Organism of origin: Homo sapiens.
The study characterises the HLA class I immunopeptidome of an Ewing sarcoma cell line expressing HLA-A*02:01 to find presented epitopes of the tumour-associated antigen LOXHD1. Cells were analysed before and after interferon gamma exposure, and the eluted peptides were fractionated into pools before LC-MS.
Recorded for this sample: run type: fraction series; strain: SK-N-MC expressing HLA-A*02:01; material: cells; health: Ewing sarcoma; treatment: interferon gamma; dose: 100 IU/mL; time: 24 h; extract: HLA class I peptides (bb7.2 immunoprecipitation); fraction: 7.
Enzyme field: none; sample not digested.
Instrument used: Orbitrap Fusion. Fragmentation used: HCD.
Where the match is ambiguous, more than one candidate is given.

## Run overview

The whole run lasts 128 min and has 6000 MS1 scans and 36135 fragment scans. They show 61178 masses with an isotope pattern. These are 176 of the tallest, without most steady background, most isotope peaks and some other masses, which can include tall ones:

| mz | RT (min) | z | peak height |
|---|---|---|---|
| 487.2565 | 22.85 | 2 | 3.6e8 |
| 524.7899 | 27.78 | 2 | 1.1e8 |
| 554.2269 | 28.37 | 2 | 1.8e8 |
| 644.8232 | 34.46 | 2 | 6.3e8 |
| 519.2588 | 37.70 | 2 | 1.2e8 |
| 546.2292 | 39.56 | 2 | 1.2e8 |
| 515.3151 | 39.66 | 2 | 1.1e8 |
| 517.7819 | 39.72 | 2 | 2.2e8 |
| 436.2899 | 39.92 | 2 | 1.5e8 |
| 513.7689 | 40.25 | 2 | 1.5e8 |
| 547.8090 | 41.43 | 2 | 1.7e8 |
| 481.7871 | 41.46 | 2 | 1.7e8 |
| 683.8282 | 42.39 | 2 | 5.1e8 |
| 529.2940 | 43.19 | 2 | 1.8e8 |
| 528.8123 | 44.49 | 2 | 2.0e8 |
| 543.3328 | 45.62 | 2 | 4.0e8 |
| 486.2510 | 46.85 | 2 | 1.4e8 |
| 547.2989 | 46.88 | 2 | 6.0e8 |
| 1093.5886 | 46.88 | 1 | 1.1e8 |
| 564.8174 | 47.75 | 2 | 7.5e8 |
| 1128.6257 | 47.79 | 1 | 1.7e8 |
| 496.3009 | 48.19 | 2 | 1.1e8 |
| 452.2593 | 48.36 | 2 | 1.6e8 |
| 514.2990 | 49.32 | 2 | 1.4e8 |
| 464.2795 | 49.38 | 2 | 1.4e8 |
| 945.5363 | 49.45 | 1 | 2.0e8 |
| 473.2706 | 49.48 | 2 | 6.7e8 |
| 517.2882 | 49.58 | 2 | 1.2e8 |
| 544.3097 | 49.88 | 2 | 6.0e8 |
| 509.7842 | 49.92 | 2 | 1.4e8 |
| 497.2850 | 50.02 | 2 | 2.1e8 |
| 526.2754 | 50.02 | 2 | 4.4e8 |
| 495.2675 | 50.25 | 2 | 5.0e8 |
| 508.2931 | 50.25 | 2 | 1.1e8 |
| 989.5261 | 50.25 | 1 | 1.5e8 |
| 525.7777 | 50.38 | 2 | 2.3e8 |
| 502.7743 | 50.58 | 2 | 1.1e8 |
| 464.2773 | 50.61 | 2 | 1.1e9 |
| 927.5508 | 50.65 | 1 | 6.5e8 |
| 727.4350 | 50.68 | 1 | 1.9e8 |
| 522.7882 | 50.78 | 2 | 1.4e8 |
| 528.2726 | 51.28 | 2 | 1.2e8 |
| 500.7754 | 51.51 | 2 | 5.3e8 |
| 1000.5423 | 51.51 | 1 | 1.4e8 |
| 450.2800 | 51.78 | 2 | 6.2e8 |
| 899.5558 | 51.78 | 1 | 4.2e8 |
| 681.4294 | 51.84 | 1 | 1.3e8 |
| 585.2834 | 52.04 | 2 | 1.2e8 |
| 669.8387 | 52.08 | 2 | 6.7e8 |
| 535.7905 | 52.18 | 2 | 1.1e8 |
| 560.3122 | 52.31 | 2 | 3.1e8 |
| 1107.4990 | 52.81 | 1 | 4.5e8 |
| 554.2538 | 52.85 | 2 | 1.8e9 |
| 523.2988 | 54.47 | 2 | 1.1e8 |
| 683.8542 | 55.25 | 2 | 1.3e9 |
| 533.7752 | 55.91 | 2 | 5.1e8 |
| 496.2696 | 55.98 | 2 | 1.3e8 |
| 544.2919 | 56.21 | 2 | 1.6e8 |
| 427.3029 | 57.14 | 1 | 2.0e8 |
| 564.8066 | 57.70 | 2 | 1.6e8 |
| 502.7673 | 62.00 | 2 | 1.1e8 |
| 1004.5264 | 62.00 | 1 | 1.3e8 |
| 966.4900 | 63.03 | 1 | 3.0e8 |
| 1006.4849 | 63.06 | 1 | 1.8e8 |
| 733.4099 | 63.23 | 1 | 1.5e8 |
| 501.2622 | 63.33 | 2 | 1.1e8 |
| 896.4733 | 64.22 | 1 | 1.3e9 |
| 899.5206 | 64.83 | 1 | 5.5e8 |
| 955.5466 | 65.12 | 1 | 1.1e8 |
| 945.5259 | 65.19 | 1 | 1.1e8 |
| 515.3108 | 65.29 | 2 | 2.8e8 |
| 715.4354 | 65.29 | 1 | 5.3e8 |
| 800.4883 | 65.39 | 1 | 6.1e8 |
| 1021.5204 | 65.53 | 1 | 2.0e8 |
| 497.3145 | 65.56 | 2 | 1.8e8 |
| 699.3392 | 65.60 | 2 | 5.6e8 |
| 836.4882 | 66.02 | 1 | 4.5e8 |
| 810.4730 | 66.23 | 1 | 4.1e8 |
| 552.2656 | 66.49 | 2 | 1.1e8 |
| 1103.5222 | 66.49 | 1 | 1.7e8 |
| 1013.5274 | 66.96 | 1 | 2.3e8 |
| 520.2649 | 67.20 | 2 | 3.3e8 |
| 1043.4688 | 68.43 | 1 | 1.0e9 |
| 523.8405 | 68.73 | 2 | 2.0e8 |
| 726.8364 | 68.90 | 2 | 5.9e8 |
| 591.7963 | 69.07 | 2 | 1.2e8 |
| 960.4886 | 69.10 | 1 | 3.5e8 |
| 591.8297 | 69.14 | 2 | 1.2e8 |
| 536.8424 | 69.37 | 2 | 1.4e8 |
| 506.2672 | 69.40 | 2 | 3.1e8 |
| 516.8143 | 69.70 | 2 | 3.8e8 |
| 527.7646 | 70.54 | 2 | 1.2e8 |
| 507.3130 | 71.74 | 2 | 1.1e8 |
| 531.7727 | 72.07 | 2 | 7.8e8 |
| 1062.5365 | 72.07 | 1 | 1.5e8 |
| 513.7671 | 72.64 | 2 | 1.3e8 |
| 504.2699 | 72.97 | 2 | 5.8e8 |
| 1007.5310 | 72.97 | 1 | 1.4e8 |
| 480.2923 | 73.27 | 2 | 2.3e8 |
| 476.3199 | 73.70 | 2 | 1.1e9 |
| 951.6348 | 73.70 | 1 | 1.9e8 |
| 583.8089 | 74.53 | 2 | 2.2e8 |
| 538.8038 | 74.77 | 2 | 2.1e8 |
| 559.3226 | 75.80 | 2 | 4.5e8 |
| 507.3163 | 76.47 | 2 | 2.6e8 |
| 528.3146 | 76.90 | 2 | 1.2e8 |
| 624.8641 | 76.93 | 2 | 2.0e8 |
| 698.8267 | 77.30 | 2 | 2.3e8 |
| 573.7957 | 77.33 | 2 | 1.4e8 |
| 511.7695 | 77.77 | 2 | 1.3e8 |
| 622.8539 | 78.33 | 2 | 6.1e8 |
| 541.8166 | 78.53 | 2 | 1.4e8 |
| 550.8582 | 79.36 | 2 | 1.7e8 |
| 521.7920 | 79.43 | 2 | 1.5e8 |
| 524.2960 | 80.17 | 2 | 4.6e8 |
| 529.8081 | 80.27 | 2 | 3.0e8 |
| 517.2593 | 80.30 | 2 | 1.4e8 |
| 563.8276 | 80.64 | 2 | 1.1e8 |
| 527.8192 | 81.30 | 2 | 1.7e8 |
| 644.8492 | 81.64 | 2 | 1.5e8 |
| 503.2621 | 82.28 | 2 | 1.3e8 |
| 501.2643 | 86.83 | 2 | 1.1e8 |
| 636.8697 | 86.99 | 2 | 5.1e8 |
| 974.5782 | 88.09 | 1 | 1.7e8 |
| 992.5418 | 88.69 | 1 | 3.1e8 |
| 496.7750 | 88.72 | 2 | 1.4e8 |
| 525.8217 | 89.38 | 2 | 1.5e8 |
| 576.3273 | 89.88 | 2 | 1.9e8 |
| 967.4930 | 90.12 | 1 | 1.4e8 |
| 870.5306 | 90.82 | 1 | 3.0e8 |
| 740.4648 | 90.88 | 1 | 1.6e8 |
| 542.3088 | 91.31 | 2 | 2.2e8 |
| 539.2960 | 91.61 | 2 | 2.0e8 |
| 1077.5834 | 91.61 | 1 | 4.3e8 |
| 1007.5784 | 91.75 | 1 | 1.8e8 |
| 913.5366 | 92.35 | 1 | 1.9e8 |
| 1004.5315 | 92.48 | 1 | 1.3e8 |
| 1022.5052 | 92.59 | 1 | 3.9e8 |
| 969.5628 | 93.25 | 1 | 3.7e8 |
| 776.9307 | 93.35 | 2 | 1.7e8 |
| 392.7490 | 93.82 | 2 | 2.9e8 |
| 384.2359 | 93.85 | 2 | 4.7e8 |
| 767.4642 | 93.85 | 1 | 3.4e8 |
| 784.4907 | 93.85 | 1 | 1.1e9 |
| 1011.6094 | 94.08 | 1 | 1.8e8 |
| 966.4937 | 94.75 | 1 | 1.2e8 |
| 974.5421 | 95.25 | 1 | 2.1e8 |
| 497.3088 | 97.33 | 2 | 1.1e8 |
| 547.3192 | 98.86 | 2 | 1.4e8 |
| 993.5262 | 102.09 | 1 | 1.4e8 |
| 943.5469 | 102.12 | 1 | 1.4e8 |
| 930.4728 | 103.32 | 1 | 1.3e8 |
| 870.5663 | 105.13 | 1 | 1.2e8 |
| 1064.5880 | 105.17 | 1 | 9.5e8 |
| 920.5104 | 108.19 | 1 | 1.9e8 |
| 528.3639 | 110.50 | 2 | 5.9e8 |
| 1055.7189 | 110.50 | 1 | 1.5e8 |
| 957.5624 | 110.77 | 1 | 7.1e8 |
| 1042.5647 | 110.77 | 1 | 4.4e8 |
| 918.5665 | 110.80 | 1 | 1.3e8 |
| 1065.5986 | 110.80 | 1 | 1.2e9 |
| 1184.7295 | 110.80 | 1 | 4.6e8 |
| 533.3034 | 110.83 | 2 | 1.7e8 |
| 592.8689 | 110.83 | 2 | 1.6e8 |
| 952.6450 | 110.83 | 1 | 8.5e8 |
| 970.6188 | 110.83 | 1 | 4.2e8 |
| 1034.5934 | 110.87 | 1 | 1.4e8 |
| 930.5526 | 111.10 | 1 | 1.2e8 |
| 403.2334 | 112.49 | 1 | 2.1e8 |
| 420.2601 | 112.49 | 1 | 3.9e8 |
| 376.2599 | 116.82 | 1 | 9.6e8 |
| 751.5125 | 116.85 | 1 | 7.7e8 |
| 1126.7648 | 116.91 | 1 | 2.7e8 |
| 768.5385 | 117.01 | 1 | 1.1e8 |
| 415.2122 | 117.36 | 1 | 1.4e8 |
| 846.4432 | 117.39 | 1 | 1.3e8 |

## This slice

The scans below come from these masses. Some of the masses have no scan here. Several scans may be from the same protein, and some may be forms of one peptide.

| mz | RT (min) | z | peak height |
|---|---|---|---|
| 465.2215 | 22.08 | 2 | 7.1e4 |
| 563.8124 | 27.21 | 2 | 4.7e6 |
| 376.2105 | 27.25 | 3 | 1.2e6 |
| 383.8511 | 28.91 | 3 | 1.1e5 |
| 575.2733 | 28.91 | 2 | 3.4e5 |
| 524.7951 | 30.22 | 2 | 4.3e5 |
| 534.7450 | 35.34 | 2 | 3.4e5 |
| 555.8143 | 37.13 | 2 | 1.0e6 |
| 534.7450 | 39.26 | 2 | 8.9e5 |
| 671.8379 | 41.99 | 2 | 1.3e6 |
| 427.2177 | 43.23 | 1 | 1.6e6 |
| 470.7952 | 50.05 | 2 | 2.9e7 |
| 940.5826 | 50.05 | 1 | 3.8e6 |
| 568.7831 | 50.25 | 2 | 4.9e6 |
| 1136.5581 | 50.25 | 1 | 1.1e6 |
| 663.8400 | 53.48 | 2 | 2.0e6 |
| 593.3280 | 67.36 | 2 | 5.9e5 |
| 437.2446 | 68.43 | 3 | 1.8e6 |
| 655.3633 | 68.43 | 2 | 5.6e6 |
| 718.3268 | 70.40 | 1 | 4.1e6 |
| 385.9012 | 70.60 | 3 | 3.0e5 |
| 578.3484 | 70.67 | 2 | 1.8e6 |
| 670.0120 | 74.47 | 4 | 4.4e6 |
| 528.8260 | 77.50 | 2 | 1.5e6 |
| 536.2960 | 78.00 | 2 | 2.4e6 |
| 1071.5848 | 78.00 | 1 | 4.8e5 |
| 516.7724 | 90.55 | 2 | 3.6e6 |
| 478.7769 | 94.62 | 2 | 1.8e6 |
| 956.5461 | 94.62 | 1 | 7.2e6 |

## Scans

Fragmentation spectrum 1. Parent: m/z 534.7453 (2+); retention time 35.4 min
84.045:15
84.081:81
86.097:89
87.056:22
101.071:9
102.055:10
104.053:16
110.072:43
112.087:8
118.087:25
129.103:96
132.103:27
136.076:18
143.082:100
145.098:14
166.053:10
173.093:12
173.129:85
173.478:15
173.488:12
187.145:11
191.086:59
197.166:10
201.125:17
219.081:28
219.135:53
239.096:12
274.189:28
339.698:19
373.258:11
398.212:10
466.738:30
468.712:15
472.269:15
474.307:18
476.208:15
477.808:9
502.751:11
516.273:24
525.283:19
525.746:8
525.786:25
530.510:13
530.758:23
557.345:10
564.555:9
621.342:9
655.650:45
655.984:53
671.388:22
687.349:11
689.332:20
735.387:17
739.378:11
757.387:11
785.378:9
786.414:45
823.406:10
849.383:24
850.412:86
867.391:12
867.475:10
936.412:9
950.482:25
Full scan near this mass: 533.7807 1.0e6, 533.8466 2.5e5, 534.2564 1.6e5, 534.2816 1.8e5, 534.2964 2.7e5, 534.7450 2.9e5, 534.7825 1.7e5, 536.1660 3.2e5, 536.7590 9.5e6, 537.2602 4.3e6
Identified fragments:
| m/z | ion |
|---|---|
| 87.056 | immonium N |
| 104.053 | immonium M |
| 112.087 | immonium R-NH3 |
| 118.087 | y1 |
| 191.086 | a2 |
| 219.081 | b2 |
| 274.189 | y2 |
| 373.258 | y3 |
| 474.307 | y4 |
| 476.208 | b8 2+ |
| 502.751 | prec-CH4SO 2+ |
| 525.746 | prec-H2O 2+ |
| 557.345 | y5-CH4SO |
| 621.342 | y5 |
| 671.388 | y6-CH4SO |
| 735.387 | y6 |
| 786.414 | y7-CH4SO |
| 850.412 | y7 |
Leading candidate: SMDNM[Oxidation]TVRV (almost certain)

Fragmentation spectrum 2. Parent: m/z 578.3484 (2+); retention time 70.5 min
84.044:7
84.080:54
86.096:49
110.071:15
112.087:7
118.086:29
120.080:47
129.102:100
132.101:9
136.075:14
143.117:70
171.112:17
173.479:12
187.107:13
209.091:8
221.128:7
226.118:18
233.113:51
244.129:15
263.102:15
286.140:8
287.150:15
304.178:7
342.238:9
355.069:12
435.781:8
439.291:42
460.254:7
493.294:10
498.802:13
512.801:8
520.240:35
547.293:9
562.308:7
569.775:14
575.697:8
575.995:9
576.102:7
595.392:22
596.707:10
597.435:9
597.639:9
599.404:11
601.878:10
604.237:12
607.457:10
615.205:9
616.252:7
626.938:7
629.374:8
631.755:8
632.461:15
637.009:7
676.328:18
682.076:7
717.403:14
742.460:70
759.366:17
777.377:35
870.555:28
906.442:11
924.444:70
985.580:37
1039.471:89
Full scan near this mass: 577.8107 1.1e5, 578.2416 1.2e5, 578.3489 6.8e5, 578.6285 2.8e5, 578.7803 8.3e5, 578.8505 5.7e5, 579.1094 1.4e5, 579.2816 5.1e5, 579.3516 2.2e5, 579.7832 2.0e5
Identified fragments:
| m/z | ion |
|---|---|
| 84.080 | immonium K-NH3 |
| 86.096 | immonium L/I |
| 112.087 | immonium R-NH3 |
| 120.080 | immonium F |
| 132.101 | y1 |
| 143.117 | a2 |
| 171.112 | b2 |
| 286.140 | b3 |
| 342.238 | y3 |
| 435.781 | y7 2+ |
| 439.291 | y4 |
| 493.294 | y8 2+ |
| 512.801 | b9 2+ |
| 595.392 | y5 |
| 717.403 | b6 |
| 742.460 | y6 |
| 870.555 | y7 |
| 985.580 | y8 |
Leading candidate: GLDKFRPPLL (almost certain)

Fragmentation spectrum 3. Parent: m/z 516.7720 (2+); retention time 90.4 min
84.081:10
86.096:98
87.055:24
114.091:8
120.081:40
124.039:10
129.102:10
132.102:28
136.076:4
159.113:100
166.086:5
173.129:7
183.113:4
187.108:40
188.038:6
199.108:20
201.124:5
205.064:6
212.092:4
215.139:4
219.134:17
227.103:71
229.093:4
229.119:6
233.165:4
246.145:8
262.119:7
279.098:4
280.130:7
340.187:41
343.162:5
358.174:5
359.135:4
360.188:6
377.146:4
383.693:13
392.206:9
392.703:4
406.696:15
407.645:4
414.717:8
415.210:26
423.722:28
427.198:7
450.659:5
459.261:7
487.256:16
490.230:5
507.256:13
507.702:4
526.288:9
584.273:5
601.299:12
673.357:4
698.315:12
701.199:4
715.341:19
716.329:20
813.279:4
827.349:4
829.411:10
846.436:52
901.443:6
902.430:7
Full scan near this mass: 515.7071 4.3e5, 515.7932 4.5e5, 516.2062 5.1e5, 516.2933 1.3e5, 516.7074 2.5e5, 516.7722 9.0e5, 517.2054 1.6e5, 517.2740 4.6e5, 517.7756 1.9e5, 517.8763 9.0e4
Identified fragments:
| m/z | ion |
|---|---|
| 86.096 | immonium L/I |
| 87.055 | immonium N |
| 114.091 | y1-H2O |
| 120.081 | immonium F |
| 132.102 | y1 |
| 159.113 | a2 |
| 187.108 | b2 |
| 199.108 | internal PE-CO |
| 227.103 | internal PE |
| 229.093 | internal NN |
| 229.119 | y2-NH3 |
| 246.145 | y2 |
| 262.119 | internal FN |
| 340.187 | internal PEI |
| 343.162 | y3-NH3 |
| 360.188 | y3 |
| 487.256 | internal PEIF |
| 490.230 | y4-NH3 |
| 507.256 | y4 |
| 526.288 | b5 |
| 601.299 | internal PEIFN |
| 673.357 | b6 |
| 715.341 | internal PEIFNN |
| 829.411 | y7-NH3 |
| 846.436 | y7 |
| 901.443 | b8 |
Leading candidate: SVPEIFNNI (almost certain)

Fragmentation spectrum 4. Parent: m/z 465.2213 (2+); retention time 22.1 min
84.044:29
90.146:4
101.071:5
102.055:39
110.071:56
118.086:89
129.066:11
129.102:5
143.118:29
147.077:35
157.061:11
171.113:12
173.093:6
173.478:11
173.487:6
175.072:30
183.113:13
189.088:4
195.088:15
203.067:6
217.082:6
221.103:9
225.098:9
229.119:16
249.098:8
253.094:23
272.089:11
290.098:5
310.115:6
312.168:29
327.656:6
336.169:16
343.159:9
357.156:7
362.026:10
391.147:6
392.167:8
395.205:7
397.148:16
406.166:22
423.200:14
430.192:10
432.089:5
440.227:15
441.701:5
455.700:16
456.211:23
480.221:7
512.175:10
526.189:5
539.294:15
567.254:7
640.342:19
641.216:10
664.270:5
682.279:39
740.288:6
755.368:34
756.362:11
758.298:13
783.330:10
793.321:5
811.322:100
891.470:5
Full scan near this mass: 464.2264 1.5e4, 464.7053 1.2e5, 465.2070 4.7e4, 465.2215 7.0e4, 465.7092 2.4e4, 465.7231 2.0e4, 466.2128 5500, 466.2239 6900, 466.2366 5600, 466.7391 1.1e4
Identified fragments:
| m/z | ion |
|---|---|
| 84.044 | immonium Q-NH3 |
| 101.071 | immonium Q |
| 110.071 | immonium H |
| 118.086 | y1 |
| 147.077 | a2 |
| 157.061 | b2-H2O |
| 175.072 | b2 |
| 272.089 | b3-H2O |
| 290.098 | b3 |
| 312.168 | y3 |
| 391.147 | b4 |
| 423.200 | y4-NH3 |
| 440.227 | y4 |
| 456.211 | prec-H2O 2+ |
| 539.294 | y5 |
| 640.342 | y6 |
| 755.368 | y7 |
Leading candidate: SSDTVQHGV (almost certain)

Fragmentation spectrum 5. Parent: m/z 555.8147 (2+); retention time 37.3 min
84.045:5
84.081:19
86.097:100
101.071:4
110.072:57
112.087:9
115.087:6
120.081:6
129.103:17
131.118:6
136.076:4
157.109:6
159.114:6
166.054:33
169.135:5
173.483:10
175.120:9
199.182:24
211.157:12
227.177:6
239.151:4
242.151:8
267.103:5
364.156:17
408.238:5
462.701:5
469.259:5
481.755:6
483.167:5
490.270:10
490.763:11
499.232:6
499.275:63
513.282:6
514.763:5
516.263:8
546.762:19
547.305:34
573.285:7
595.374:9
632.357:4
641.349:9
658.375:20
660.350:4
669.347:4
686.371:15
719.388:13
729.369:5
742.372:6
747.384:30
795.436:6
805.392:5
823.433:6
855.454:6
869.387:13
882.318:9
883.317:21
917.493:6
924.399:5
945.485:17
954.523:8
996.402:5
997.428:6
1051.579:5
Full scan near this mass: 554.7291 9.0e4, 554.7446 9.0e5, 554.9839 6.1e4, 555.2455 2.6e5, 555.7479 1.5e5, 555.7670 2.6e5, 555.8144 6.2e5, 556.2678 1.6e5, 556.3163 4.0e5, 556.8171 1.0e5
Identified fragments:
| m/z | ion |
|---|---|
| 84.045 | immonium E-H2O |
| 86.097 | immonium L/I |
| 110.072 | immonium H |
| 112.087 | immonium R-NH3 |
| 239.151 | b2-NH3 |
| 408.238 | y3-NH3 |
| 481.755 | b8-NH3 2+ |
| 490.270 | b8 2+ |
| 499.232 | b4-NH3 |
| 516.263 | b4 |
| 547.305 | prec-NH3 2+ |
| 573.285 | b5 |
| 595.374 | y5 |
| 658.375 | a6 |
| 669.347 | b6-NH3 |
| 686.371 | b6 |
| 795.436 | a7 |
| 823.433 | b7 |
| 855.454 | y7 |
| 954.523 | y8 |
Leading candidate: RVMEGLHRL (almost certain)

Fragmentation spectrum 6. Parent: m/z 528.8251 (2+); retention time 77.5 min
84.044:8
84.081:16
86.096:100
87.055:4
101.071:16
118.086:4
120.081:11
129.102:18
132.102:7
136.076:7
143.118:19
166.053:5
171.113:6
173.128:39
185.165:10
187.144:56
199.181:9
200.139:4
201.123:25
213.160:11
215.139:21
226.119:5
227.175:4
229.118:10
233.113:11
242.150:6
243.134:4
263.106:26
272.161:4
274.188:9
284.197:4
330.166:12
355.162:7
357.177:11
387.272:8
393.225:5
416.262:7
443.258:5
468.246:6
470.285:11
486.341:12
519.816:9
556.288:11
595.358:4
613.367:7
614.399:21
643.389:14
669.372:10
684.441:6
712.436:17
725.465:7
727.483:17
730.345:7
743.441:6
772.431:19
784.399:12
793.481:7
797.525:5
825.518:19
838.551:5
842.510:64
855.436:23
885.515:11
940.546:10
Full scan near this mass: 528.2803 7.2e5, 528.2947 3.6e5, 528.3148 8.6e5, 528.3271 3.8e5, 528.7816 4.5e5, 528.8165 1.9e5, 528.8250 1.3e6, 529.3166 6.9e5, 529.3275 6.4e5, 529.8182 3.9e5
Identified fragments:
| m/z | ion |
|---|---|
| 84.044 | immonium Q-NH3 |
| 86.096 | immonium L/I |
| 101.071 | immonium Q |
| 118.086 | y1 |
| 185.165 | internal VI-CO |
| 187.144 | a2 |
| 201.123 | internal LD-CO |
| 213.160 | internal VI |
| 215.139 | b2 |
| 229.118 | internal LD |
| 242.150 | internal LQ |
| 274.188 | y2 |
| 330.166 | b3 |
| 357.177 | internal DLQ |
| 387.272 | y3 |
| 470.285 | b8 2+ |
| 486.341 | y4 |
| 519.816 | prec-H2O 2+ |
| 614.399 | y5 |
| 727.483 | y6 |
| 842.510 | y7 |
Leading candidate: TLDLQVIRV (almost certain)

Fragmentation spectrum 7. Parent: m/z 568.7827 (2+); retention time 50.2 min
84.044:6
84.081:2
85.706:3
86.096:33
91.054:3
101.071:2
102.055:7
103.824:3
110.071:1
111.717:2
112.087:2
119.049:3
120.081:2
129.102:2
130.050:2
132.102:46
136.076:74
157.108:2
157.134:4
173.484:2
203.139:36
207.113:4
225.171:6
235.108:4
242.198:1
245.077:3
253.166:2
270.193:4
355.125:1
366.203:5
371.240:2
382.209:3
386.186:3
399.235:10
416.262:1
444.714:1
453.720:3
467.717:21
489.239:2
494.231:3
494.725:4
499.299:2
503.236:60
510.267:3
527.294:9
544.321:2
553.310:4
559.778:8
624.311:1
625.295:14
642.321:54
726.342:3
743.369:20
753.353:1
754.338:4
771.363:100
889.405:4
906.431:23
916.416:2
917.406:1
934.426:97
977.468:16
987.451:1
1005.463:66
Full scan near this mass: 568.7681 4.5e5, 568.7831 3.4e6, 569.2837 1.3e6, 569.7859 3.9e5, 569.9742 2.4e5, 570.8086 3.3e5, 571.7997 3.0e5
Identified fragments:
| m/z | ion |
|---|---|
| 84.044 | immonium E-H2O |
| 86.096 | immonium L/I |
| 101.071 | immonium Q |
| 102.055 | immonium E |
| 112.087 | immonium R-NH3 |
| 132.102 | y1 |
| 136.076 | immonium Y |
| 203.139 | y2 |
| 207.113 | internal YA-CO |
| 235.108 | internal YA |
| 242.198 | a2 |
| 245.077 | internal DE |
| 253.166 | b2-NH3 |
| 270.193 | b2 |
| 366.203 | y3 |
| 371.240 | a3 |
| 382.209 | b3-NH3 |
| 386.186 | b6 2+ |
| 399.235 | b3 |
| 467.717 | b7 2+ |
| 494.231 | b8-H2O 2+ |
| 494.725 | b8-NH3 2+ |
| 499.299 | a4 |
| 503.236 | b8 2+ |
| 510.267 | b4-NH3 |
| 527.294 | b4 |
| 559.778 | prec-H2O 2+ |
| 624.311 | b5-H2O |
| 625.295 | b5-NH3 |
| 642.321 | b5 |
| 743.369 | a6 |
| 753.353 | b6-H2O |
| 754.338 | b6-NH3 |
| 771.363 | b6 |
| 906.431 | a7 |
| 916.416 | b7-H2O |
| 917.406 | b7-NH3 |
| 934.426 | b7 |
| 977.468 | a8 |
| 987.451 | b8-H2O |
| 1005.463 | b8 |
Leading candidate: RLEQDEYAL (almost certain)

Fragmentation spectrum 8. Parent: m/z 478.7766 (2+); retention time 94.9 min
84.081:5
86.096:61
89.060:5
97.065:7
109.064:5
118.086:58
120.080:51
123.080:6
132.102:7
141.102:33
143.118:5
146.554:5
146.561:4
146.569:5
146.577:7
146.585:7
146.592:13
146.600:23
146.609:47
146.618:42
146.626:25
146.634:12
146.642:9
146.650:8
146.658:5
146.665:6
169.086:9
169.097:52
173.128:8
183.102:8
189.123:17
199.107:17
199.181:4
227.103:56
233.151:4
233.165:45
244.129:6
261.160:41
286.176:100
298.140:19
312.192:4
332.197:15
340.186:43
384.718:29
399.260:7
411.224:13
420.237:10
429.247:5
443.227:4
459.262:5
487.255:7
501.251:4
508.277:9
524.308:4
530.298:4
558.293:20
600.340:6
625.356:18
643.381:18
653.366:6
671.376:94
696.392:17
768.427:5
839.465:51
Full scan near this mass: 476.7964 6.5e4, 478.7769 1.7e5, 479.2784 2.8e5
Identified fragments:
| m/z | ion |
|---|---|
| 86.096 | immonium L/I |
| 118.086 | y1 |
| 120.080 | immonium F |
| 141.102 | internal AP-CO |
| 169.097 | internal AP |
| 189.123 | y2 |
| 199.107 | internal PE-CO |
| 227.103 | internal PE |
| 233.165 | a2 |
| 261.160 | b2 |
| 286.176 | y3 |
| 298.140 | internal APE |
| 332.197 | b3 |
| 340.186 | internal PEL |
| 399.260 | y4 |
| 411.224 | internal LAPE |
| 429.247 | b4 |
| 508.277 | internal PELPA |
| 530.298 | a5 |
| 558.293 | b5 |
| 625.356 | y6 |
| 643.381 | a6 |
| 653.366 | b6-H2O |
| 671.376 | b6 |
| 696.392 | y7 |
| 768.427 | b7 |
| 839.465 | b8 |
Leading candidate: FLAPELPAV (almost certain)

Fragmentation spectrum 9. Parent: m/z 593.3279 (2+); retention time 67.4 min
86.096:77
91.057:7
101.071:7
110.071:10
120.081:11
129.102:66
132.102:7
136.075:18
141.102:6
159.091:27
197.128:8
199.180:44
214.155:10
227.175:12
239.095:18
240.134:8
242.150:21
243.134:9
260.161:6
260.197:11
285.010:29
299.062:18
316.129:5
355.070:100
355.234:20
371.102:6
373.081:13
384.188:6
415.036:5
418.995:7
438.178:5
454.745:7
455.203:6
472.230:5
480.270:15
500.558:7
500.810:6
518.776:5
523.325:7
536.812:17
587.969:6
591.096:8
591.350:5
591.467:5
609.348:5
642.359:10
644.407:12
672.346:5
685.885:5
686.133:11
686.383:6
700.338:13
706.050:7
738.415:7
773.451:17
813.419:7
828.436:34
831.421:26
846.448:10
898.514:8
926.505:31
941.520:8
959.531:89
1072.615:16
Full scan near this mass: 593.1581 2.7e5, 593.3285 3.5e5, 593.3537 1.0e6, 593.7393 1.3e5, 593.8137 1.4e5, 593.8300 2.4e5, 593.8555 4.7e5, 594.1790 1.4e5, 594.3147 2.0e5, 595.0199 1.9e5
Identified fragments:
| m/z | ion |
|---|---|
| 86.096 | immonium L/I |
| 101.071 | a1 |
| 132.102 | y1 |
| 214.155 | a2 |
| 242.150 | b2 |
| 243.134 | y2-NH3 |
| 260.161 | y2 |
| 355.234 | b3 |
| 384.188 | internal PASQ |
| 523.325 | b5 |
| 738.415 | b7 |
| 831.421 | y8 |
Leading candidate: QLLPASQSTQL (almost certain)

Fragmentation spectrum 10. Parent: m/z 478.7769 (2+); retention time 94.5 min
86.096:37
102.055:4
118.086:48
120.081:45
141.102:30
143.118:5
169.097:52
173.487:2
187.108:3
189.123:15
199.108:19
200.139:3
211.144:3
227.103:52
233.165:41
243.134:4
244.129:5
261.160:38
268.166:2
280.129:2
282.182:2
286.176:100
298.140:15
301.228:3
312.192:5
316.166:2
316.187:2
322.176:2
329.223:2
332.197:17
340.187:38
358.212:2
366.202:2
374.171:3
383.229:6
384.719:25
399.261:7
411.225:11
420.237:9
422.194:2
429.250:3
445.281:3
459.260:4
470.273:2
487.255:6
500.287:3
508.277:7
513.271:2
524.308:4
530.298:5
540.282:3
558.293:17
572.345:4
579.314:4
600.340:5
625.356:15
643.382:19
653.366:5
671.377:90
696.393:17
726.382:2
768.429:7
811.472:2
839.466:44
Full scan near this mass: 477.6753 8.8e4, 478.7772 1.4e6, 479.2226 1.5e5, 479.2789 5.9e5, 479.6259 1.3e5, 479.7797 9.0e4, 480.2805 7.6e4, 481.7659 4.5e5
Same precursor as scan 8 and at about the same time. The peaks in common include that scan's b7, b8, y1, y2, y3, y4, y6 and y7.
Identified fragments:
| m/z | ion |
|---|---|
| 86.096 | immonium L/I |
| 102.055 | immonium E |
| 118.086 | y1 |
| 120.081 | immonium F |
| 141.102 | internal AP-CO |
| 169.097 | internal AP |
| 189.123 | y2 |
| 199.108 | internal PE-CO |
| 211.144 | internal LP |
| 227.103 | internal PE |
| 233.165 | a2 |
| 243.134 | internal EL |
| 261.160 | b2 |
| 268.166 | y3-H2O |
| 280.129 | internal APE-H2O |
| 282.182 | internal LAP |
| 286.176 | y3 |
| 298.140 | internal APE |
| 322.176 | internal PEL-H2O |
| 332.197 | b3 |
| 340.187 | internal PEL |
| 399.261 | y4 |
| 411.225 | internal LAPE |
| 429.250 | b4 |
| 508.277 | internal PELPA |
| 530.298 | a5 |
| 540.282 | b5-H2O |
| 558.293 | b5 |
| 625.356 | y6 |
| 643.382 | a6 |
| 653.366 | b6-H2O |
| 671.377 | b6 |
| 696.393 | y7 |
| 768.429 | b7 |
| 811.472 | a8 |
| 839.466 | b8 |
Leading candidate: FLAPELPAV (almost certain)

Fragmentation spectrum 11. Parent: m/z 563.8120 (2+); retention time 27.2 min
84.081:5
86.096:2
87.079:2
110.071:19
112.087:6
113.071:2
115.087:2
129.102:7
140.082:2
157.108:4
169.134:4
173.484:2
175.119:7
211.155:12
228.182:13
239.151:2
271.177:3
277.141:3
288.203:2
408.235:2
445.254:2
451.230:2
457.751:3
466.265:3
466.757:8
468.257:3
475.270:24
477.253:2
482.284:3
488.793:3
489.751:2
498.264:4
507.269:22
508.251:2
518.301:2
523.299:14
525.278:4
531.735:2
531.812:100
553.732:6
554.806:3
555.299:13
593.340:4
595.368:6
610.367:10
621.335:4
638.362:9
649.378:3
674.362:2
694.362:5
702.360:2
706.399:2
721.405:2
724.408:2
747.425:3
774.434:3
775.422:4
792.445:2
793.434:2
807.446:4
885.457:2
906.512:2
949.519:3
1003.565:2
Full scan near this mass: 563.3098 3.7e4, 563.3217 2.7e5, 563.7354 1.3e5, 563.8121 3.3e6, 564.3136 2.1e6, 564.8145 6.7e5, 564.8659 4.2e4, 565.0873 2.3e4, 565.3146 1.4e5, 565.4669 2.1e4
Relative to scan 5, the neutral mass is about 15.99 Da heavier. Recurring here: that scan's y5. Shifted by that mass, divided by the ion's charge: scan 5's b6 to 702.360, b8 2+ to 498.264.
Identified fragments:
| m/z | ion |
|---|---|
| 86.096 | immonium L/I |
| 110.071 | immonium H |
| 112.087 | immonium R-NH3 |
| 228.182 | a2 |
| 239.151 | b2-NH3 |
| 271.177 | y2-NH3 |
| 288.203 | y2 |
| 408.235 | y3-NH3 |
| 468.257 | b4-CH4SO |
| 489.751 | b8-NH3 2+ |
| 498.264 | b8 2+ |
| 525.278 | b5-CH4SO |
| 531.812 | prec-CH4SO 2+ |
| 554.806 | prec-H2O 2+ |
| 555.299 | prec-NH3 2+ |
| 595.368 | y5 |
| 638.362 | b6-CH4SO |
| 674.362 | a6 |
| 702.360 | b6 |
| 706.399 | y6-H2O |
| 724.408 | y6 |
| 775.422 | b7-CH4SO |
| 807.446 | y7-CH4SO |
| 906.512 | y8-CH4SO |
Leading candidate: RVM[Oxidation]EGLHRL (almost certain)

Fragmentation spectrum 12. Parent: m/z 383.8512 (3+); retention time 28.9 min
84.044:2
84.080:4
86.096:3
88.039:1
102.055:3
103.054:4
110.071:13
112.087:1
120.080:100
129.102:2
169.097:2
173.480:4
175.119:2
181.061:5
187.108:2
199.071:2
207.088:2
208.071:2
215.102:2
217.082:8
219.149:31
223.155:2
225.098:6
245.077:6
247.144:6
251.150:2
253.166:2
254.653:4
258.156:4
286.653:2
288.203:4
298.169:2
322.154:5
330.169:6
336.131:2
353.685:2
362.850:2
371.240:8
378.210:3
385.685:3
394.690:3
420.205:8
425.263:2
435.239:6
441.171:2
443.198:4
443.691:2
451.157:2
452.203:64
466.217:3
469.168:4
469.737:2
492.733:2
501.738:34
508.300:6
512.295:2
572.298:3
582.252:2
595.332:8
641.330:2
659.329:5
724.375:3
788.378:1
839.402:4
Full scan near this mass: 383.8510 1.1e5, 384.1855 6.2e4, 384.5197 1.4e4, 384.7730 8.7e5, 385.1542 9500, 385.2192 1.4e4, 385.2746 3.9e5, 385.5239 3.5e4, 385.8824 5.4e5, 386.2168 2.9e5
Identified fragments:
| m/z | ion |
|---|---|
| 84.044 | immonium E-H2O |
| 86.096 | immonium L/I |
| 88.039 | immonium D |
| 102.055 | immonium E |
| 110.071 | immonium H |
| 112.087 | immonium R-NH3 |
| 120.080 | immonium F |
| 187.108 | internal VD-CO |
| 199.071 | internal ES-H2O |
| 207.088 | internal SH-H2O |
| 215.102 | internal VD |
| 217.082 | internal ES |
| 219.149 | a2 |
| 223.155 | internal HI-CO |
| 225.098 | internal SH |
| 245.077 | internal DE |
| 247.144 | b2 |
| 251.150 | internal HI |
| 254.653 | y4-CH4SO 2+ |
| 258.156 | y2-CH4SO |
| 286.653 | y4 2+ |
| 298.169 | y5-CH4SO 2+ |
| 322.154 | y2 |
| 330.169 | y5 2+ |
| 371.240 | y3-CH4SO |
| 385.685 | y6-H2O 2+ |
| 394.690 | y6 2+ |
| 420.205 | y7-CH4SO 2+ |
| 435.239 | y3 |
| 443.198 | y7-H2O 2+ |
| 443.691 | y7-NH3 2+ |
| 452.203 | y7 2+ |
| 469.168 | internal DESH |
| 469.737 | y8-CH4SO 2+ |
| 492.733 | y8-H2O 2+ |
| 501.738 | y8 2+ |
| 508.300 | y4-CH4SO |
| 572.298 | y4 |
| 595.332 | y5-CH4SO |
| 659.329 | y5 |
| 724.375 | y6-CH4SO |
| 788.378 | y6 |
| 839.402 | y7-CH4SO |
Leading candidate: FVDESHIRM[Oxidation] (almost certain)

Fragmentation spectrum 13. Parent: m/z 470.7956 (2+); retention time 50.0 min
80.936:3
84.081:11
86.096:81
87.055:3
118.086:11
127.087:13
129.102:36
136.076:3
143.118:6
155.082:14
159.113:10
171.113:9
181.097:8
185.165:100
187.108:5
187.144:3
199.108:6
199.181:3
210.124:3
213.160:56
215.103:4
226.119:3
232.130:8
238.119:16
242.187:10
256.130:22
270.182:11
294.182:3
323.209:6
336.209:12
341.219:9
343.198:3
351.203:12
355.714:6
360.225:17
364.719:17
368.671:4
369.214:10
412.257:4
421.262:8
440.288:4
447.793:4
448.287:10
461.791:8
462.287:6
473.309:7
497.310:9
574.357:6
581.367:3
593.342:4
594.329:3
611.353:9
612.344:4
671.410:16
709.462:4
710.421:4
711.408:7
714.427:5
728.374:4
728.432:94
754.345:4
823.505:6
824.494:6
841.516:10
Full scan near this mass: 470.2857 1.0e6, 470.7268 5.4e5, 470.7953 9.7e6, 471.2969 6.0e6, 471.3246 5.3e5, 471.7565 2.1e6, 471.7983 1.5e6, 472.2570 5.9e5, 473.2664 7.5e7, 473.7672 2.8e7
Identified fragments:
| m/z | ion |
|---|---|
| 84.081 | immonium K-NH3 |
| 86.096 | immonium L/I |
| 87.055 | immonium N |
| 118.086 | y1 |
| 127.087 | internal GP-CO |
| 143.118 | internal LG-CO |
| 155.082 | internal GP |
| 171.113 | internal LG |
| 181.097 | internal PT-H2O |
| 185.165 | a2 |
| 199.108 | internal PT |
| 213.160 | b2 |
| 215.103 | y2-NH3 |
| 232.130 | y2 |
| 238.119 | internal GPT-H2O |
| 242.187 | a3 |
| 256.130 | internal GPT |
| 270.182 | b3 |
| 336.209 | y6 2+ |
| 343.198 | y3-NH3 |
| 355.714 | y7-H2O 2+ |
| 360.225 | y3 |
| 364.719 | y7 2+ |
| 369.214 | internal LGPT |
| 412.257 | b8 2+ |
| 421.262 | y8 2+ |
| 440.288 | internal PTLK |
| 461.791 | prec-H2O 2+ |
| 462.287 | prec-NH3 2+ |
| 473.309 | y4 |
| 574.357 | y5 |
| 581.367 | b6 |
| 671.410 | y6 |
| 709.462 | b7 |
| 710.421 | y7-H2O |
| 711.408 | y7-NH3 |
| 728.432 | y7 |
| 823.505 | b8 |
| 824.494 | y8-NH3 |
| 841.516 | y8 |
Leading candidate: VLGPTLKNV (almost certain)

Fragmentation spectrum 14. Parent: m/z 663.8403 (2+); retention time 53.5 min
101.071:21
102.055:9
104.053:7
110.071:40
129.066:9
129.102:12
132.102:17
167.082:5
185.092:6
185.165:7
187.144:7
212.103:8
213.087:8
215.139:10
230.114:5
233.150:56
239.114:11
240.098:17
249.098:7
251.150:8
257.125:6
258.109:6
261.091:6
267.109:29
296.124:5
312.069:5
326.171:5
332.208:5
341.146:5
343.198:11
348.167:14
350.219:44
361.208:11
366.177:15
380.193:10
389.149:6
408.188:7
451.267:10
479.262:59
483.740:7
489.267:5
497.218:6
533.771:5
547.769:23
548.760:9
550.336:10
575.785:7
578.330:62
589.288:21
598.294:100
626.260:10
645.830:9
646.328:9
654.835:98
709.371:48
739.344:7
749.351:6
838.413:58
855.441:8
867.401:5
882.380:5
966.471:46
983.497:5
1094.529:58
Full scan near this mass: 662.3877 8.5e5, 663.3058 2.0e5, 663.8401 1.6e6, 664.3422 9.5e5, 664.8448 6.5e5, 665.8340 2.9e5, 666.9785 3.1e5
Identified fragments:
| m/z | ion |
|---|---|
| 101.071 | immonium Q |
| 102.055 | immonium E |
| 104.053 | immonium M |
| 110.071 | immonium H |
| 132.102 | y1 |
| 185.165 | a2 |
| 212.103 | internal QT-H2O |
| 215.139 | y2-H2O |
| 230.114 | internal QT |
| 233.150 | y2 |
| 239.114 | internal HE-CO |
| 240.098 | internal EQ-H2O |
| 249.098 | internal HE-H2O |
| 251.150 | internal LH |
| 257.125 | internal QQ |
| 258.109 | internal EQ |
| 261.091 | internal ME |
| 267.109 | internal HE |
| 332.208 | b3-H2O |
| 343.198 | y3-H2O |
| 348.167 | internal HEV-H2O |
| 350.219 | b3 |
| 361.208 | y3 |
| 366.177 | internal HEV |
| 380.193 | internal LHE |
| 389.149 | internal MEQ |
| 451.267 | a4 |
| 479.262 | b4 |
| 483.740 | b8 2+ |
| 489.267 | y4 |
| 497.218 | internal HEVM |
| 547.769 | b9 2+ |
| 548.760 | y9-H2O 2+ |
| 550.336 | a5 |
| 578.330 | b5 |
| 589.288 | b10-H2O 2+ |
| 598.294 | b10 2+ |
| 654.835 | prec-H2O 2+ |
| 709.371 | b6 |
| 749.351 | y6 |
| 838.413 | b7 |
| 966.471 | b8 |
| 1094.529 | b9 |
Leading candidate: VLHEVMEQQTL (almost certain)

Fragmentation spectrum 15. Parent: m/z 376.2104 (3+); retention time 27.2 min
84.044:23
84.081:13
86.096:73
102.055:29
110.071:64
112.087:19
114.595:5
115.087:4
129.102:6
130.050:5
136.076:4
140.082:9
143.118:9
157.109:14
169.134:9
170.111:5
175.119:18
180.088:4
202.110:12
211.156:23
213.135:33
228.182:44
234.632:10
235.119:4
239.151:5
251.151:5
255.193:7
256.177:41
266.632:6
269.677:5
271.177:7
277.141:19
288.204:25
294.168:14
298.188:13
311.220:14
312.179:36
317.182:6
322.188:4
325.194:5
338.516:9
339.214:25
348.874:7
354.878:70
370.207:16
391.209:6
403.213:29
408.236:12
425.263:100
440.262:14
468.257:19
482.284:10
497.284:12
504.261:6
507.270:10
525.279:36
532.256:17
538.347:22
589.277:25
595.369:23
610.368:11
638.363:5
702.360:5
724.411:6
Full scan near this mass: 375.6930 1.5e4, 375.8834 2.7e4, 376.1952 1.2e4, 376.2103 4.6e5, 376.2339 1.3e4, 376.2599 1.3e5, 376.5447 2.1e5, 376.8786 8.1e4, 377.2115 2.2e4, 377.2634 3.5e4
The same neutral mass as scan 11, in a different charge state and at about the same time. Recurring here: that scan's b6, y2, y5 and y6.
Identified fragments:
| m/z | ion |
|---|---|
| 84.044 | immonium E-H2O |
| 86.096 | immonium L/I |
| 102.055 | immonium E |
| 110.071 | immonium H |
| 112.087 | immonium R-NH3 |
| 202.110 | b3 2+ |
| 213.135 | y3 2+ |
| 228.182 | a2 |
| 239.151 | b2-NH3 |
| 251.151 | internal LH |
| 256.177 | b2 |
| 266.632 | b4 2+ |
| 269.677 | y4 2+ |
| 271.177 | y2-NH3 |
| 288.204 | y2 |
| 294.168 | internal HR |
| 298.188 | y5 2+ |
| 339.214 | b3-CH4SO |
| 354.878 | prec-CH4SO 3+ |
| 370.207 | prec-H2O 3+ |
| 403.213 | b3 |
| 408.236 | y3-NH3 |
| 425.263 | y3 |
| 468.257 | b4-CH4SO |
| 504.261 | a4 |
| 525.279 | b5-CH4SO |
| 532.256 | b4 |
| 538.347 | y4 |
| 589.277 | b5 |
| 595.369 | y5 |
| 638.363 | b6-CH4SO |
| 702.360 | b6 |
| 724.411 | y6 |
Leading candidate: RVM[Oxidation]EGLHRL (almost certain)

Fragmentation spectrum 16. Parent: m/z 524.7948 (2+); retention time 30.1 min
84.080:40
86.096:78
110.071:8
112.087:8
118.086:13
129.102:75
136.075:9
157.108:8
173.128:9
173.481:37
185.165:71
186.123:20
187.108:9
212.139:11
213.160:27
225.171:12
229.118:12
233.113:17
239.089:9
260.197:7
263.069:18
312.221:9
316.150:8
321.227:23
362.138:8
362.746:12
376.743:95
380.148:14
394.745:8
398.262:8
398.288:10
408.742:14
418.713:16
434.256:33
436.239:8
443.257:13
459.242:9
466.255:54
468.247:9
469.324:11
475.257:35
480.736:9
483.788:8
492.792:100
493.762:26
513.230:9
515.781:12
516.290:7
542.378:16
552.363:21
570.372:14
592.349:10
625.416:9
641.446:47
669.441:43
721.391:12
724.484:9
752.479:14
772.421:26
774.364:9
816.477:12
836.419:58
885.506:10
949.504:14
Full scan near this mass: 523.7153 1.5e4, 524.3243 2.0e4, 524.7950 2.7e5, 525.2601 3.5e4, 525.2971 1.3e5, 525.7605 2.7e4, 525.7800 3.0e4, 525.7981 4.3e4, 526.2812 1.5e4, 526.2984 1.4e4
Identified fragments:
| m/z | ion |
|---|---|
| 84.080 | immonium K-NH3 |
| 86.096 | immonium L/I |
| 112.087 | immonium R-NH3 |
| 118.086 | y1 |
| 233.113 | y2 |
| 316.150 | y3-CH4SO |
| 362.138 | y3-H2O |
| 380.148 | y3 |
| 398.288 | b3 |
| 408.742 | b7 2+ |
| 466.255 | b8 2+ |
| 469.324 | b4 |
| 492.792 | prec-CH4SO 2+ |
| 542.378 | a5 |
| 552.363 | b5-H2O |
| 570.372 | b5 |
| 641.446 | a6 |
| 669.441 | b6 |
| 752.479 | b7-CH4SO |
| 816.477 | b7 |
Leading candidate: RIKATVM[Oxidation]DV (almost certain)

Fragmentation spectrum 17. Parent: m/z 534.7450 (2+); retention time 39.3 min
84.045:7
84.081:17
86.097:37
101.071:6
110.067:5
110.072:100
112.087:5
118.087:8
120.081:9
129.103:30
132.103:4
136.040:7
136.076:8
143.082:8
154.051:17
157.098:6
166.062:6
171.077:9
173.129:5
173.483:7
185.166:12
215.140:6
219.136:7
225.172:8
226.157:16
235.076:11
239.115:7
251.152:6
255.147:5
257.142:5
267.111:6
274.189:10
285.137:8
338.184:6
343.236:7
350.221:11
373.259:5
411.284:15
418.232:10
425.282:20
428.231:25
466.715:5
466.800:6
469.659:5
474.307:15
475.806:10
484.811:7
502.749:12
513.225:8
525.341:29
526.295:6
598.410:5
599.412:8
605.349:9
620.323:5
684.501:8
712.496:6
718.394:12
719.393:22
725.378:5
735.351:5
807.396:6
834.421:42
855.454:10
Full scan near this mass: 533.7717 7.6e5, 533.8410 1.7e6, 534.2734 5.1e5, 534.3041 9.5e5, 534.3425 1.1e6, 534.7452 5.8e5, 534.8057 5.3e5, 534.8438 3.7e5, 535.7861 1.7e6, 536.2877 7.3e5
Same precursor as scan 1, but 4 min later. A modification may sit on another residue here, which would move the fragments between the two sites. Recurring here: that scan's y1, y2, y3 and y4.
Identified fragments:
| m/z | ion |
|---|---|
| 112.087 | immonium R-NH3 |
| 118.087 | y1 |
| 171.077 | b2-CH4SO |
| 235.076 | b2 |
| 274.189 | y2 |
| 373.259 | y3 |
| 474.307 | y4 |
| 502.749 | prec-CH4SO 2+ |
| 605.349 | y5 |
| 719.393 | y6 |
| 834.421 | y7 |
Leading candidate: SM[Oxidation]DNMTVRV (almost certain)

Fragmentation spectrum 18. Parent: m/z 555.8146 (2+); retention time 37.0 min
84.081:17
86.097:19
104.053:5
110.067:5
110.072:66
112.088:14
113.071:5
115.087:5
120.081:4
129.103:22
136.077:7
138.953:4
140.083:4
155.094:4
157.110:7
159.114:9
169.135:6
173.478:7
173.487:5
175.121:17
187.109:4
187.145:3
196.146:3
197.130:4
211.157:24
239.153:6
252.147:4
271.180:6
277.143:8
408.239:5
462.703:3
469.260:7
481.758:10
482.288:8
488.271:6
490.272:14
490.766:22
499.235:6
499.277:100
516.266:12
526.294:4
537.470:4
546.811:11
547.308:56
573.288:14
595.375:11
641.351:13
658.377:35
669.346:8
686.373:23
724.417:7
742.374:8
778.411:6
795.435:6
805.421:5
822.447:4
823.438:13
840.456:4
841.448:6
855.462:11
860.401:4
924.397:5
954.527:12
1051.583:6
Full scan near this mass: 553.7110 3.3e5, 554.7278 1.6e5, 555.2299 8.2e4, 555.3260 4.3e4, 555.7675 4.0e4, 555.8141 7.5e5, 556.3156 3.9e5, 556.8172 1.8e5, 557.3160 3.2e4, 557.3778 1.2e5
Same precursor as scan 5 and at about the same time. The peaks in common include scan 5's b4, b5, b6, b7, b8 2+, y5, y7 and y8.
Identified fragments:
| m/z | ion |
|---|---|
| 86.097 | immonium L/I |
| 104.053 | immonium M |
| 110.072 | immonium H |
| 112.088 | immonium R-NH3 |
| 239.153 | b2-NH3 |
| 271.180 | y2-NH3 |
| 408.239 | y3-NH3 |
| 469.260 | y8-NH3 2+ |
| 481.758 | b8-NH3 2+ |
| 488.271 | a4 |
| 490.272 | b8 2+ |
| 499.235 | b4-NH3 |
| 516.266 | b4 |
| 546.811 | prec-H2O 2+ |
| 547.308 | prec-NH3 2+ |
| 573.288 | b5 |
| 595.375 | y5 |
| 658.377 | a6 |
| 669.346 | b6-NH3 |
| 686.373 | b6 |
| 724.417 | y6 |
| 795.435 | a7 |
| 805.421 | b7-H2O |
| 823.438 | b7 |
| 855.462 | y7 |
| 954.527 | y8 |
Leading candidate: RVMEGLHRL (almost certain)

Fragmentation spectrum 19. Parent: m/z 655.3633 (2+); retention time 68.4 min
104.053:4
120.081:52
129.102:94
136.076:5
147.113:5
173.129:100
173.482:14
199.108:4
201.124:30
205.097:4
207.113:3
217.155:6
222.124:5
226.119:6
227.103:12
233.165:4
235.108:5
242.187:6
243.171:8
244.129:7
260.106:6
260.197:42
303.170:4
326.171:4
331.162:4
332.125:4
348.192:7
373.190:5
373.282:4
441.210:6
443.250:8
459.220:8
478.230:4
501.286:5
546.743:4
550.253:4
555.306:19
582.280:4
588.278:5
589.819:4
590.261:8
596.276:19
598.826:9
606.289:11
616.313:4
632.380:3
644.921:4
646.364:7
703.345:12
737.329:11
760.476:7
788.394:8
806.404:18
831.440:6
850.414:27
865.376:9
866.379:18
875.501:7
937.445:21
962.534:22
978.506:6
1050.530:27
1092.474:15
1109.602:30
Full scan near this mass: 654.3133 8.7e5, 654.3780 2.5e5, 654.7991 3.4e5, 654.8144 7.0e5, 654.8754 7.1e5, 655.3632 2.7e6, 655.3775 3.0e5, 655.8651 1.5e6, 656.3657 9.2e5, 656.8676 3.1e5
Identified fragments:
| m/z | ion |
|---|---|
| 104.053 | immonium M |
| 120.081 | immonium F |
| 173.129 | a2 |
| 201.124 | b2 |
| 207.113 | internal FS-CO |
| 235.108 | internal FS |
| 242.187 | y2-H2O |
| 243.171 | y2-NH3 |
| 244.129 | internal DK |
| 260.106 | internal QM |
| 260.197 | y2 |
| 331.162 | b6-NH3 2+ |
| 348.192 | b3 |
| 373.190 | internal QMI |
| 373.282 | y3 |
| 459.220 | internal SDKQ |
| 478.230 | internal FSDK |
| 501.286 | internal KQMI |
| 550.253 | b5 |
| 555.306 | y9 2+ |
| 589.819 | b10 2+ |
| 632.380 | y5 |
| 646.364 | prec-H2O 2+ |
| 760.476 | y6 |
| 788.394 | b7-H2O |
| 806.404 | b7 |
| 875.501 | y7 |
| 937.445 | b8 |
| 962.534 | y8 |
| 1050.530 | b9 |
| 1109.602 | y9 |
Leading candidate: SLFSDKQMIKL (almost certain)

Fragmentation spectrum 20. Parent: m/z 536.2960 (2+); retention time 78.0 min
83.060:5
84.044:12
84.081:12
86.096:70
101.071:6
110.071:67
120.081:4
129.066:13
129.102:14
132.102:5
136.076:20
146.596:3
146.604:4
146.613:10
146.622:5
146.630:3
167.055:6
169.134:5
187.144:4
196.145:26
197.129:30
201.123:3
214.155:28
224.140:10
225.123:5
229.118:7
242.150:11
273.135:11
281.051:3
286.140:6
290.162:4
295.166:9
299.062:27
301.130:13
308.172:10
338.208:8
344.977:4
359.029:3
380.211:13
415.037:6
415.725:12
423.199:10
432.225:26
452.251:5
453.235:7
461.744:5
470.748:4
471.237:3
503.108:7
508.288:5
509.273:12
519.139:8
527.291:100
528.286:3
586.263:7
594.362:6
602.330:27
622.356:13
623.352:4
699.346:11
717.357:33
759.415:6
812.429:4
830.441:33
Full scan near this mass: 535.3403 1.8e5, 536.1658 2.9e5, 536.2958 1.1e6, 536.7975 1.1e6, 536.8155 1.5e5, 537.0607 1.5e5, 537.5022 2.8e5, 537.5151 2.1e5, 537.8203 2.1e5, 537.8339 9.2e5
Identified fragments:
| m/z | ion |
|---|---|
| 84.044 | immonium Q-NH3 |
| 86.096 | immonium L/I |
| 101.071 | a1 |
| 110.071 | immonium H |
| 132.102 | y1 |
| 136.076 | immonium Y |
| 201.123 | internal LD-CO |
| 214.155 | a2 |
| 224.140 | b2-H2O |
| 225.123 | b2-NH3 |
| 229.118 | internal LD |
| 242.150 | b2 |
| 273.135 | internal HY-CO |
| 286.140 | internal LDG |
| 295.166 | y2 |
| 301.130 | internal HY |
| 308.172 | internal GIH |
| 338.208 | b3-NH3 |
| 380.211 | b7-H2O 2+ |
| 415.725 | y7 2+ |
| 423.199 | internal DGIH |
| 432.225 | y3 |
| 452.251 | b4-H2O |
| 453.235 | b4-NH3 |
| 461.744 | b8-H2O 2+ |
| 470.748 | b8 2+ |
| 471.237 | internal GIHY |
| 509.273 | b5-H2O |
| 602.330 | y5 |
| 622.356 | b6-H2O |
| 699.346 | y6-H2O |
| 717.357 | y6 |
| 759.415 | b7-H2O |
| 812.429 | y7-H2O |
| 830.441 | y7 |
Leading candidate: QILDGIHYL (almost certain)

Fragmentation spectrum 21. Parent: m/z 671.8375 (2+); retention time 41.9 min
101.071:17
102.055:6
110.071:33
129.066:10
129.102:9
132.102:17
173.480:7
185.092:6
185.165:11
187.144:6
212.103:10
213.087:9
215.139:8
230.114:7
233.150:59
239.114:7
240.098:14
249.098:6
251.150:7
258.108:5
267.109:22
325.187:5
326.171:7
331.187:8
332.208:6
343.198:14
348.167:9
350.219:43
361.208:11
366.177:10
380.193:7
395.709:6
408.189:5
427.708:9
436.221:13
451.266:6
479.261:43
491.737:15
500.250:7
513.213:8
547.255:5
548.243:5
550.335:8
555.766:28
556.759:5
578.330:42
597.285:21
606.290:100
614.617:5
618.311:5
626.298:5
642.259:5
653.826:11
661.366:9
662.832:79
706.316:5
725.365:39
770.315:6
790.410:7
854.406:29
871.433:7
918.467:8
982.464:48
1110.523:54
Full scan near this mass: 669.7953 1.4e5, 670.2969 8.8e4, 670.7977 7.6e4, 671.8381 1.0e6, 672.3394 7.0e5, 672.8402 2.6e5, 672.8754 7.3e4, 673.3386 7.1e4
Compared with scan 14, this peptide measures about 15.99 Da heavier. Recurring here: scan 14's b3, b4, b5, y1, y2 and y3. Moved by the same mass, divided by the ion's charge: that scan's b6 to 725.365, b7 to 854.406, b8 to 982.464, b8 2+ to 491.737, b9 to 1110.523.
Identified fragments:
| m/z | ion |
|---|---|
| 101.071 | immonium Q |
| 102.055 | immonium E |
| 110.071 | immonium H |
| 132.102 | y1 |
| 185.165 | a2 |
| 212.103 | internal QT-H2O |
| 215.139 | y2-H2O |
| 230.114 | internal QT |
| 233.150 | y2 |
| 239.114 | internal HE-CO |
| 240.098 | internal EQ-H2O |
| 249.098 | internal HE-H2O |
| 251.150 | internal LH |
| 258.108 | internal EQ |
| 267.109 | internal HE |
| 332.208 | b3-H2O |
| 343.198 | y3-H2O |
| 348.167 | internal HEV-H2O |
| 350.219 | b3 |
| 361.208 | y3 |
| 366.177 | internal HEV |
| 380.193 | internal LHE |
| 427.708 | b7 2+ |
| 451.266 | a4 |
| 479.261 | b4 |
| 491.737 | b8 2+ |
| 513.213 | internal HEVM[Oxidation] |
| 547.255 | b9-NH3 2+ |
| 550.335 | a5 |
| 555.766 | b9 2+ |
| 556.759 | y9-H2O 2+ |
| 578.330 | b5 |
| 597.285 | b10-H2O 2+ |
| 606.290 | b10 2+ |
| 618.311 | y5 |
| 661.366 | b6-CH4SO |
| 662.832 | prec-H2O 2+ |
| 725.365 | b6 |
| 790.410 | b7-CH4SO |
| 854.406 | b7 |
| 918.467 | b8-CH4SO |
| 982.464 | b8 |
| 1110.523 | b9 |
Leading candidate: VLHEVM[Oxidation]EQQTL (almost certain)

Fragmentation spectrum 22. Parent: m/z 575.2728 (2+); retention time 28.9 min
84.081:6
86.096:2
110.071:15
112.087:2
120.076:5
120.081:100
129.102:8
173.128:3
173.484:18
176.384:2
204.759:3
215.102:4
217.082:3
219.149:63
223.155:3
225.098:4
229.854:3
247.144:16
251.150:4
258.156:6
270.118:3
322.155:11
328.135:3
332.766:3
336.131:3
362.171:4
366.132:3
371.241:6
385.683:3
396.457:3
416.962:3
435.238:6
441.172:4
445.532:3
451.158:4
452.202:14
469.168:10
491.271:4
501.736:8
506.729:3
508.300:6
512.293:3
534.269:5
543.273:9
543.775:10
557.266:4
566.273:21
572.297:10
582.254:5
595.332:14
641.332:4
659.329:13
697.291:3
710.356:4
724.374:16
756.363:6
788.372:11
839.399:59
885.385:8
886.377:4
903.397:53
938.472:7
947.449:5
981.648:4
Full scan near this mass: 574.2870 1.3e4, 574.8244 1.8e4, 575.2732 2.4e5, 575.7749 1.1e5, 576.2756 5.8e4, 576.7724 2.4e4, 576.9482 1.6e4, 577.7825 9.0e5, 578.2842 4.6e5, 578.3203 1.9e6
The same neutral mass as scan 12, in a different charge state and at about the same time. The peaks in common include scan 12's b2, y2, y3, y4, y5, y6, y7 2+ and y8 2+.
Identified fragments:
| m/z | ion |
|---|---|
| 86.096 | immonium L/I |
| 110.071 | immonium H |
| 112.087 | immonium R-NH3 |
| 120.081 | immonium F |
| 215.102 | internal VD |
| 217.082 | internal ES |
| 219.149 | a2 |
| 223.155 | internal HI-CO |
| 225.098 | internal SH |
| 247.144 | b2 |
| 251.150 | internal HI |
| 258.156 | y2-CH4SO |
| 322.155 | y2 |
| 362.171 | b3 |
| 371.241 | y3-CH4SO |
| 385.683 | y6-H2O 2+ |
| 435.238 | y3 |
| 452.202 | y7 2+ |
| 469.168 | internal DESH |
| 501.736 | y8 2+ |
| 508.300 | y4-CH4SO |
| 543.273 | prec-CH4SO 2+ |
| 543.775 | prec-CH4SO 2+ isotope |
| 572.297 | y4 |
| 595.332 | y5-CH4SO |
| 659.329 | y5 |
| 697.291 | b6-H2O |
| 724.374 | y6-CH4SO |
| 788.372 | y6 |
| 839.399 | y7-CH4SO |
| 885.385 | y7-H2O |
| 886.377 | y7-NH3 |
| 903.397 | y7 |
| 938.472 | y8-CH4SO |
Leading candidate: FVDESHIRM[Oxidation] (almost certain)

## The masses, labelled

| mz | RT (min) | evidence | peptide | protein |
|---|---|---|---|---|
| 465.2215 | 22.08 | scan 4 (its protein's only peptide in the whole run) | SSDTVQHGV | COMMD2 (rests on one peptide) |
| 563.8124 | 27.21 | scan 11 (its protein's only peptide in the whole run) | RVM[Oxidation]EGLHRL | UGGT1 (rests on one peptide) |
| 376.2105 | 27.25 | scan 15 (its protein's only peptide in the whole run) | RVM[Oxidation]EGLHRL | UGGT1 (rests on one peptide) |
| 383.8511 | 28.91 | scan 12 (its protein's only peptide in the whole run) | FVDESHIRM[Oxidation] | P2RX7 (rests on one peptide) |
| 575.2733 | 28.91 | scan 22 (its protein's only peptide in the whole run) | FVDESHIRM[Oxidation] | P2RX7 (rests on one peptide) |
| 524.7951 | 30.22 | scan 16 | RIKATVM[Oxidation]DV | RPA1 |
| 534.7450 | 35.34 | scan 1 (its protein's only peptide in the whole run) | SMDNM[Oxidation]TVRV | FDX1 (rests on one peptide) |
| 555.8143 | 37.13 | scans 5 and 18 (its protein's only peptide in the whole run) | RVMEGLHRL | UGGT1 (rests on one peptide) |
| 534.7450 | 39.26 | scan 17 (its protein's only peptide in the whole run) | SM[Oxidation]DNMTVRV | FDX1 (rests on one peptide) |
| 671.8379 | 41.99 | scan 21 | VLHEVM[Oxidation]EQQTL | MCM4 |
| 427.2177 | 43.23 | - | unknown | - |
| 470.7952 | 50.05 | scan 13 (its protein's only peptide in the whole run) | VLGPTLKNV | ZNF518A (rests on one peptide) |
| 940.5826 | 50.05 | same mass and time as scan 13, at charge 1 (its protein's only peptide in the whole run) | VLGPTLKNV | ZNF518A (rests on one peptide) |
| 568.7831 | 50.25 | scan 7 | RLEQDEYAL | HADHB |
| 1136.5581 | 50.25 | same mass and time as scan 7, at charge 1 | RLEQDEYAL | HADHB |
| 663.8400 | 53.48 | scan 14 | VLHEVMEQQTL | MCM4 |
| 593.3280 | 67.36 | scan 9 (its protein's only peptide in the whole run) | QLLPASQSTQL | BCOR (rests on one peptide) |
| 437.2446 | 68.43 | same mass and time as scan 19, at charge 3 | SLFSDKQMIKL | MCM4 |
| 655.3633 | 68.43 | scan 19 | SLFSDKQMIKL | MCM4 |
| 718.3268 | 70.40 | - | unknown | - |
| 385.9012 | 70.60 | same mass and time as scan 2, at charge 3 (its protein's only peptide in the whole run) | GLDKFRPPLL | WDR7 (rests on one peptide) |
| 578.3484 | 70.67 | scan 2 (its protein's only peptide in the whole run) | GLDKFRPPLL | WDR7 (rests on one peptide) |
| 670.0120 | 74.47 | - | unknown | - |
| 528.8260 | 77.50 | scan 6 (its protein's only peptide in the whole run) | TLDLQVIRV | SPINDOC (rests on one peptide) |
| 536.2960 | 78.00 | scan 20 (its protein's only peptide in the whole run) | QILDGIHYL | CDK8 (or a close relative) (rests on one peptide) |
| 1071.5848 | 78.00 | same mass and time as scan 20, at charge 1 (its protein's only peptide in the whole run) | QILDGIHYL | CDK8 (or a close relative) (rests on one peptide) |
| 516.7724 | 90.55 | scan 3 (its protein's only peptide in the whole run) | SVPEIFNNI | PLCH1 (rests on one peptide) |
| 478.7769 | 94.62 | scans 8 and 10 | FLAPELPAV | HADHB |
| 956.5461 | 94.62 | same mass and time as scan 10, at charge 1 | FLAPELPAV | HADHB |

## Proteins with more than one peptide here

- Scans 7, 8 and 10: 2 peptides of Trifunctional enzyme subunit beta, mitochondrial (HADHB, P55084). These scans cover residues 206-214 and 238-246 of its 474 residues.
- Scans 14, 19 and 21: 2 peptides of DNA replication licensing factor MCM4 (MCM4, P33991). These scans cover residues 344-354 and 586-596 of its 863 residues.